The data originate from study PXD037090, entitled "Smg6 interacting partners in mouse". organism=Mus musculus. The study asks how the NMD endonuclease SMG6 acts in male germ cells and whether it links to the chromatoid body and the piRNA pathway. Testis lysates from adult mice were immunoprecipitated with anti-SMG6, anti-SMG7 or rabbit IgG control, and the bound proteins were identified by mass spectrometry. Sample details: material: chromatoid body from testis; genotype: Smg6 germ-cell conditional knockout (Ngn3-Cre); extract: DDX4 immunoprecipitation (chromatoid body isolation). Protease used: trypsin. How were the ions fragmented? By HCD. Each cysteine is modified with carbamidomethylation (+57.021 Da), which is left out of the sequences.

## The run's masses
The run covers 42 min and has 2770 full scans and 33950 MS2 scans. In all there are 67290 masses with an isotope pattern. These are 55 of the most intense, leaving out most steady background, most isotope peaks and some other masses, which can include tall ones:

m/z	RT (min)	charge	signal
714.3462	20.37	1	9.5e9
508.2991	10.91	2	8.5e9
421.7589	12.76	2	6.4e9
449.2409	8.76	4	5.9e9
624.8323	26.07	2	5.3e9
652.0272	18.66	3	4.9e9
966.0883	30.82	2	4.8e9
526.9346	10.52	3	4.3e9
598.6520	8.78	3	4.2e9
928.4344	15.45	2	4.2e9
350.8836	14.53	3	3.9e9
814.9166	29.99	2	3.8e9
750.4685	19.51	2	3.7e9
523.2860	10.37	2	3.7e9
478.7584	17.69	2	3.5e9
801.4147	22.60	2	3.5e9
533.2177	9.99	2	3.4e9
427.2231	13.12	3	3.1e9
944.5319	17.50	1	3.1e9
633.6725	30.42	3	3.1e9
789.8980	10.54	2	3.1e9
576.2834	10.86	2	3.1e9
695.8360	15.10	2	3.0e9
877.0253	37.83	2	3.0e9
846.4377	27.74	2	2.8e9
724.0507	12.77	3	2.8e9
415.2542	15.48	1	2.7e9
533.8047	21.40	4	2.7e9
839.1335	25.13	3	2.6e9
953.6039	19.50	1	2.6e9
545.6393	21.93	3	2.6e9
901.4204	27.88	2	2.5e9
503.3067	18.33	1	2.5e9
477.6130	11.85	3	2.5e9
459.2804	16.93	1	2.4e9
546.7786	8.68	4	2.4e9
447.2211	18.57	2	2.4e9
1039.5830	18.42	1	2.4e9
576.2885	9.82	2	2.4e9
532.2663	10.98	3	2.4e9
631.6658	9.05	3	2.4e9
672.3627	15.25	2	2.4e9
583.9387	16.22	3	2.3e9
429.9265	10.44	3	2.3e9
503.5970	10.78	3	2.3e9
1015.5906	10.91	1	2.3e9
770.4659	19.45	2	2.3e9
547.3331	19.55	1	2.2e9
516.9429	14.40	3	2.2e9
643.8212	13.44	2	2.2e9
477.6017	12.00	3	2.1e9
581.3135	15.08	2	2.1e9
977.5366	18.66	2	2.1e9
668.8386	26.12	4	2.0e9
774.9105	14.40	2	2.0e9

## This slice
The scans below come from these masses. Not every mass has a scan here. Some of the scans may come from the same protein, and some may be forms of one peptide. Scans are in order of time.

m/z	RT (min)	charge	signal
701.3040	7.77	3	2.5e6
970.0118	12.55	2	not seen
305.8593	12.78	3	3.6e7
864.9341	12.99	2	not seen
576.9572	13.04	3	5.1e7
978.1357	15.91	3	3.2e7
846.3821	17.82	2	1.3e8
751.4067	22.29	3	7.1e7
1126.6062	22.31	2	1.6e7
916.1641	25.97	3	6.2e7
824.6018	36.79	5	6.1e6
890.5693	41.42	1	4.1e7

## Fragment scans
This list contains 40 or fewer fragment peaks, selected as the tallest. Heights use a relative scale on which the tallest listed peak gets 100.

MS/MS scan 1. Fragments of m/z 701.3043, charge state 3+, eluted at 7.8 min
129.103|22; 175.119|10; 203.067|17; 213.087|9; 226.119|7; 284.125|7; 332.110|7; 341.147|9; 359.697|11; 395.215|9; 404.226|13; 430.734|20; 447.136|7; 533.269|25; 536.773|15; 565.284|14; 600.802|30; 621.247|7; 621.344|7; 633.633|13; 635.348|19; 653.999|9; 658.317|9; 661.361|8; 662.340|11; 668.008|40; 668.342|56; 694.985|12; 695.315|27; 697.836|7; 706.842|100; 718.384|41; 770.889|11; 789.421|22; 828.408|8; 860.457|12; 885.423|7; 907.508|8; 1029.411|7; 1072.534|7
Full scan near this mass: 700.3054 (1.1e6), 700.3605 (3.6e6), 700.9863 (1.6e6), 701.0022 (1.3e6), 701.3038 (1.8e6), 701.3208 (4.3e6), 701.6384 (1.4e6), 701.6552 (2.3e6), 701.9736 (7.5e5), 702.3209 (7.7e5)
Assignments: y1 +R 175.119
Best candidate: NRGEDQTCDQAQENPSPR
Match confidence: 0.60
Alternative assignments: -
Likely interfering peptide: SDEDNKPDAGPDAAGKESAAR [z=3] - b2 203.067; b3 332.110; y4 404.226; b4 447.136; y5 533.269; y6 661.361; y7 718.384; y8 789.421; y9 860.457; b10 1029.411; y11 1072.534

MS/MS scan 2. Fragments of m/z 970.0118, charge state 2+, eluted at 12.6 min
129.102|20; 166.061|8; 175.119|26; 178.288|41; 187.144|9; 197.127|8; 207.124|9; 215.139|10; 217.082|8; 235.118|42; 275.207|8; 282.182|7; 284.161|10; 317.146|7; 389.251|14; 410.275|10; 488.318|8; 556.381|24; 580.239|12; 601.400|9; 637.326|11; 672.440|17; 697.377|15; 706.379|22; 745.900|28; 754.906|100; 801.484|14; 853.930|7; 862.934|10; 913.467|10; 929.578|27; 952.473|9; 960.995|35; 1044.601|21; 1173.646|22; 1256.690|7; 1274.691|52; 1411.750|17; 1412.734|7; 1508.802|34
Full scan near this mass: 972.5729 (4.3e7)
Assignments: y1 +R 175.119; y3 +TI 389.251; y4 +V 488.318; y5 +L 601.400; y6 +A 672.440; y7 +E 801.484; y8 +K 929.578; y9 +D 1044.601; y10 +E 1173.646; y11 +T 1274.691; y12 +H 1411.750; y12^2 706.379; y13 +P 1508.802; y13^2 754.906; y16^2 +TSE 913.467; b2 +LT 215.139; y11-H2O 1256.690; y12-H2O^2 697.377; y13-H2O^2 745.900; y15-H2O^2 853.930; b2-H2O 197.127; b3-H2O 284.161; a2 187.144; prec-H2O^2 960.995; int. PH-CO 207.124; int. SE 217.082; int. PH 235.118; int. PHTED 580.239
Best candidate: LTSEPHTEDKEALVTIR
Match confidence: 0.99
Alternative assignments: -

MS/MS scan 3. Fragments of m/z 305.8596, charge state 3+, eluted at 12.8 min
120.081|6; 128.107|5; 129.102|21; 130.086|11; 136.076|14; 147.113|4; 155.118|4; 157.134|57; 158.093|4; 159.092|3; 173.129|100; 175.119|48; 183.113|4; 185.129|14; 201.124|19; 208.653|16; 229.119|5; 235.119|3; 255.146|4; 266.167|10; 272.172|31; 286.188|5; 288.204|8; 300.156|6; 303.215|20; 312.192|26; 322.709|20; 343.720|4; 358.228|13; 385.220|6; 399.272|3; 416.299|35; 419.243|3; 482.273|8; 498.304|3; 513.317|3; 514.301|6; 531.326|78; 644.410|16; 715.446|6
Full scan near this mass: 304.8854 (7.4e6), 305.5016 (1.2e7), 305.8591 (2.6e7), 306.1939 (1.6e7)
Assignments: y1 +R 175.119; y2 +K 303.215; y3 +L 416.299; y3^2 208.653; y4 +D 531.326; y4^2 266.167; y5 +L 644.410; y5^2 322.709; y6 +A 715.446; y6^2 358.228; b2 +SL 201.124; y1-NH3 158.093; y2-NH3 286.188; y3-NH3 399.272; y4-H2O 513.317; y4-NH3 514.301; b2-H2O 183.113; a2 173.129; int. LA-CO 157.134; int. LA 185.129; int. LD 229.119; int. ALD 300.156
Best candidate: SLALDLKR
Match confidence: 0.99
Alternative assignments: -

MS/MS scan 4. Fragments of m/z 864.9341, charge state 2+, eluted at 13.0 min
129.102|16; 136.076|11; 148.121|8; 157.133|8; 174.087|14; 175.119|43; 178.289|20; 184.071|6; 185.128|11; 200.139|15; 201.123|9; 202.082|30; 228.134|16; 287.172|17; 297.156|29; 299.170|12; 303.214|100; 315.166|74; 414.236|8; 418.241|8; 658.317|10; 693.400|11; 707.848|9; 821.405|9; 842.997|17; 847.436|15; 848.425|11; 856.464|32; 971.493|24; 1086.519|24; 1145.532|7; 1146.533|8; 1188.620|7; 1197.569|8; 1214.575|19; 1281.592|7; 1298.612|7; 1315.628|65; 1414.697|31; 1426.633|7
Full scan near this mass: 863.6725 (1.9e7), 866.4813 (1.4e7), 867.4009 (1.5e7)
Assignments: y1 +R 175.119; y2 +K 303.214; y3 +D 418.241; y5 +FK 693.400; y6 +Y 856.464; y7 +D 971.493; y8 +D 1086.519; y9 +Q 1214.575; y10 +T 1315.628; y10^2 658.317; y11 +V 1414.697; y11^2 707.848; b2 +NS 202.082; b3 +L 315.166; b4 +V 414.236; b12 1426.633; y10-NH3 1298.612; b2-H2O 184.071; b3-H2O 297.156; a2 174.087; a3 287.172; int. SL 201.123; immonium Y 136.076
Best candidate: NSLVTQDDYFKDKR
Match confidence: 0.99
Alternative assignments: -

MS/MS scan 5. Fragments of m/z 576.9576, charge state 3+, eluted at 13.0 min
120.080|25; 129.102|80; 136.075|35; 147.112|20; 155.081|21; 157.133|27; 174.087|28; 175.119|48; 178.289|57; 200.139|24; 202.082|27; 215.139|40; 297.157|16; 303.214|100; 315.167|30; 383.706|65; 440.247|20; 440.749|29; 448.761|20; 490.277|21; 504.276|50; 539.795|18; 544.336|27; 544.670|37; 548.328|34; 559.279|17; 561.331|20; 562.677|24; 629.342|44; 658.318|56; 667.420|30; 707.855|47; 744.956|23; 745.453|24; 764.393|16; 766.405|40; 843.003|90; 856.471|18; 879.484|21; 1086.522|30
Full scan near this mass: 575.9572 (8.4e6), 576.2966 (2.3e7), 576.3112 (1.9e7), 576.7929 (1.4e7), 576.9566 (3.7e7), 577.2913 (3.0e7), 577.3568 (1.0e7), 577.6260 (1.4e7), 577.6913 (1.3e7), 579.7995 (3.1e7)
The same neutral mass as scan 4, in a different charge state and at about the same time. The peaks in common include scan 4's b2, b3, y1, y2, y6, y8, y10^2 and y11^2.
Assignments: y1 +R 175.119; y2 +K 303.214; y6 856.471; y8 +DD 1086.522; y10^2 +TQ 658.318; y11^2 +V 707.855; y12^2 +L 764.393; b2 +NS 202.082; b3 +L 315.167; b3-H2O 297.157; a2 174.087; immonium F 120.080; immonium Y 136.075
Best candidate: NSLVTQDDYFKDKR
Match confidence: 0.99
Alternative assignments: -

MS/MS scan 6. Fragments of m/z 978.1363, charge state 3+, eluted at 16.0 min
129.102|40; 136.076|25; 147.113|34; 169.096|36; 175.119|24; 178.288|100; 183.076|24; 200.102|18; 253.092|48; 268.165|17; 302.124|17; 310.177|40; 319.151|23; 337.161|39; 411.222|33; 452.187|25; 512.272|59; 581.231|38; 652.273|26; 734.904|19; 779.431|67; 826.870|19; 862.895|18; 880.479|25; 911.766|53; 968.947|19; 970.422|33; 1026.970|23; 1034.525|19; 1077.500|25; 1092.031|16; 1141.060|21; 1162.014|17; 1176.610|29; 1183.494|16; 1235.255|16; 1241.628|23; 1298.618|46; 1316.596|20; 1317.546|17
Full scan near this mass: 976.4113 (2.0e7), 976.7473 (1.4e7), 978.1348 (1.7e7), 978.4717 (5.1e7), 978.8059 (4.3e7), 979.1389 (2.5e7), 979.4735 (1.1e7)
Assignments: nothing assigned
Best candidate: no confident match

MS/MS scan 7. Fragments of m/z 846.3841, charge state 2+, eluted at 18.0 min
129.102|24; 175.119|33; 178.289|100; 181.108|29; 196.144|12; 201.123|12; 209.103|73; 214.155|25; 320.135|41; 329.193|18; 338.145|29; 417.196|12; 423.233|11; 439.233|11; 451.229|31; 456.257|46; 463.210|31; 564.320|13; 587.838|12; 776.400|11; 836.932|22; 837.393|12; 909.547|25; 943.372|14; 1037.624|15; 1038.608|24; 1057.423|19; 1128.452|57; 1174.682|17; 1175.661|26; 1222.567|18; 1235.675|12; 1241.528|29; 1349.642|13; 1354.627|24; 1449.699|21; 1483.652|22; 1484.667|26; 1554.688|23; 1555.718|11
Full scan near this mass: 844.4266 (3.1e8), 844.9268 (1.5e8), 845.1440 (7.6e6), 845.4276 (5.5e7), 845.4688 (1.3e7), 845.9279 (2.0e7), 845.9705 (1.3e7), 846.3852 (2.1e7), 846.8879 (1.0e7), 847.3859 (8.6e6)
Assignments: y1 +R 175.119; y3 +QC 463.210; y7 943.372; y8 +N 1057.423; y9 +A 1128.452; y10 +I 1241.528; y11 +L 1354.627; y12 +E 1483.652; y13 +A 1554.688; b2 +HA 209.103; b3 +E 338.145; b4 +L 451.229; b5 +I 564.320; b3-H2O 320.135; a2 181.108; a4 423.233; prec-H2O^2 837.393; y12 isotope 1484.667
Best candidate: HAELIANSFMDQCR
Match confidence: 0.99
Alternative assignments: -

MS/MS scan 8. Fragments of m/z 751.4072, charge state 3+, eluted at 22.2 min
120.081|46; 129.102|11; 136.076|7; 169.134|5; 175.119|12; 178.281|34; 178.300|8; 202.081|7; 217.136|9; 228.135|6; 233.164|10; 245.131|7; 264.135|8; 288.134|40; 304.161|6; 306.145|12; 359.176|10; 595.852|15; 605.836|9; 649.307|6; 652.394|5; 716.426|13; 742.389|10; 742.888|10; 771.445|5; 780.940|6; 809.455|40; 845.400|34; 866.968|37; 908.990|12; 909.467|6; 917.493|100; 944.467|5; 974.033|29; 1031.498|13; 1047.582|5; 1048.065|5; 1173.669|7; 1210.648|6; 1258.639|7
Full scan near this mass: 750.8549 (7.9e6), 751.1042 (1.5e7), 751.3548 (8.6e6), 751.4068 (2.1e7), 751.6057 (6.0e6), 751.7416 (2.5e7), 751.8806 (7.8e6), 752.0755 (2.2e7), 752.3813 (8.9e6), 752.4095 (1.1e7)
Assignments: y1 +R 175.119; y11^2 595.852; y12^2 +L 652.394; y13^2 +Q 716.426; y14^2 +E 780.940; y15^2 +G 809.455; y16^2 +D 866.968; y17^2 +T 917.493; y18^2 +I 974.033; b3 +ASF 306.145; y11-NH3 1173.669; b3-H2O 288.134; immonium F 120.081
Best candidate: ASFITDGEQLPSPRPAPLLSR
Match confidence: 0.99
Alternative assignments: -

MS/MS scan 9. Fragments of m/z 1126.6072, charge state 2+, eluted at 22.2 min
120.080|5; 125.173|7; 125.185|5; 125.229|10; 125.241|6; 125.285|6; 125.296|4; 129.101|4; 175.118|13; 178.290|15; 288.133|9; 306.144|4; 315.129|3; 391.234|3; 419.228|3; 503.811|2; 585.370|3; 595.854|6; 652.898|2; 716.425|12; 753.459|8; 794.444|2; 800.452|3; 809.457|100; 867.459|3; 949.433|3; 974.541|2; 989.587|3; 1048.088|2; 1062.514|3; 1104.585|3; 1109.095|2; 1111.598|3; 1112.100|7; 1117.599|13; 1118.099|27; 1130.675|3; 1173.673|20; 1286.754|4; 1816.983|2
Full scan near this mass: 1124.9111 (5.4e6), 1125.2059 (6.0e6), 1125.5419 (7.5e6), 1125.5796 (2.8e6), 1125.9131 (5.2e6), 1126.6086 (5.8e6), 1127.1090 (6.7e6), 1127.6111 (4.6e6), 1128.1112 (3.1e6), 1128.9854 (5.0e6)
The same neutral mass as scan 8, at another charge and at about the same time. The peaks in common include scan 8's b3, y1, y11^2, y13^2 and y15^2.
Assignments: y1 +R 175.118; y5 585.370; y7 +PA 753.459; y11^2 595.854; y13^2 +QL 716.425; y15^2 +GE 809.457; b3 +ASF 306.144; b4 +I 419.228; b9 949.433; b10 +L 1062.514; y9-NH3 989.587; y11-NH3 1173.673; y12-NH3 1286.754; y15-H2O^2 800.452; b3-H2O 288.133; a4 391.234; prec-H2O^2 1117.599; prec-NH3^2 1118.099; int. GEQ 315.129; immonium F 120.080
Best candidate: ASFITDGEQLPSPRPAPLLSR
Match confidence: 0.90
Alternative assignments: -

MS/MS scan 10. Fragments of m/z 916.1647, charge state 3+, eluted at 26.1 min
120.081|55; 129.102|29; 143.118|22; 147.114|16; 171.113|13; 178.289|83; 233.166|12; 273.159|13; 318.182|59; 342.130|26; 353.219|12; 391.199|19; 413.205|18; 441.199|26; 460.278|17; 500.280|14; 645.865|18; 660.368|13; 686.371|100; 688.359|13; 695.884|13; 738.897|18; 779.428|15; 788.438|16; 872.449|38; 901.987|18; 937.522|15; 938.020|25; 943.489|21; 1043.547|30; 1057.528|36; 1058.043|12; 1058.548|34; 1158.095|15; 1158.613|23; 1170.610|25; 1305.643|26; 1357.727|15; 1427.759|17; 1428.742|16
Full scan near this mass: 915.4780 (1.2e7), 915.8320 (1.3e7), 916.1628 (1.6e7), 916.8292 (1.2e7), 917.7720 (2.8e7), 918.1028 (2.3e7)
Assignments: y1 +K 147.114; y4 +DVV 460.278; y6 +PE 686.371; y7 +W 872.449; y8 +A 943.489; y9 +N 1057.528; y10 +L 1170.610; y13 +ASV 1427.759; y19^2 1058.043; y21^2 +SI 1158.095; b2 +GL 171.113; b3 +F 318.182; b14^2 738.897; b15^2 +V 788.438; b17^2 +LN 901.987; b18^2 +A 937.522; y1-H2O 129.102; b5-H2O 500.280; b15-H2O^2 779.428; a2 143.118; int. PED 342.130; int. PEDV 441.199; immonium F 120.081; b18^2 isotope 938.020; y19^2 isotope 1058.548
Best candidate: GLFISIHDKGHIASVLNAWPEDVVK at M+1
Match confidence: 0.90
Alternative assignments: -

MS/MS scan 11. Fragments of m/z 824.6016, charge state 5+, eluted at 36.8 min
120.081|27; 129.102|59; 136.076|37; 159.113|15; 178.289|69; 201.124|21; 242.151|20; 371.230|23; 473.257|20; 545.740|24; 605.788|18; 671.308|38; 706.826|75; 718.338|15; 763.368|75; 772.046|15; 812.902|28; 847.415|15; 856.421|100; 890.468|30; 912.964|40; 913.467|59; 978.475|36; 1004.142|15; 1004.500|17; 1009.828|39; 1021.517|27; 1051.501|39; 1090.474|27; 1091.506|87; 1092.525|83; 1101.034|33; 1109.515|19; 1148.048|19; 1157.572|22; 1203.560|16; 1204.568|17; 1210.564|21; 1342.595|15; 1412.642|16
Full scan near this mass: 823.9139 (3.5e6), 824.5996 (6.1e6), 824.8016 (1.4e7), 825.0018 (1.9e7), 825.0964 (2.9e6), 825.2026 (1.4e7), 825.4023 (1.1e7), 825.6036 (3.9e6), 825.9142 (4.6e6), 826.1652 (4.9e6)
Assignments: nothing assigned
Best candidate: not identified

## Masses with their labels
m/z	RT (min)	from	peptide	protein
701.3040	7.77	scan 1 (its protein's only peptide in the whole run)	NRGEDQTCDQAQENPSPR (uncertain)	Zc2hc1c, if the peptide is right (rests on one peptide)
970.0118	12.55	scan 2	LTSEPHTEDKEALVTIR	Atxn10
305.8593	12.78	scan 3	SLALDLKR	Amacr
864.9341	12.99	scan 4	NSLVTQDDYFKDKR	Dazl
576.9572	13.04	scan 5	NSLVTQDDYFKDKR	Dazl
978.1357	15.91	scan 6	no label	-
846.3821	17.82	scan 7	HAELIANSFMDQCR	Atxn10
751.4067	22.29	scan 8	ASFITDGEQLPSPRPAPLLSR	Amacr
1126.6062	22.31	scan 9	ASFITDGEQLPSPRPAPLLSR	Amacr
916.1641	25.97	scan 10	GLFISIHDKGHIASVLNAWPEDVVK at M+1	Me1
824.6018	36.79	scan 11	no label	-
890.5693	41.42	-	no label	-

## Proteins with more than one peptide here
- Scans 2 and 7: 2 peptides of Ataxin-10 (Atxn10, P28658). These scans cover residues 271-284 and 289-305 of its 475 residues.
- Scans 3, 8 and 9: 2 peptides of Alpha-methylacyl-CoA racemase (Amacr, O09174). These scans cover residues 51-58 and 312-332 of its 381 residues.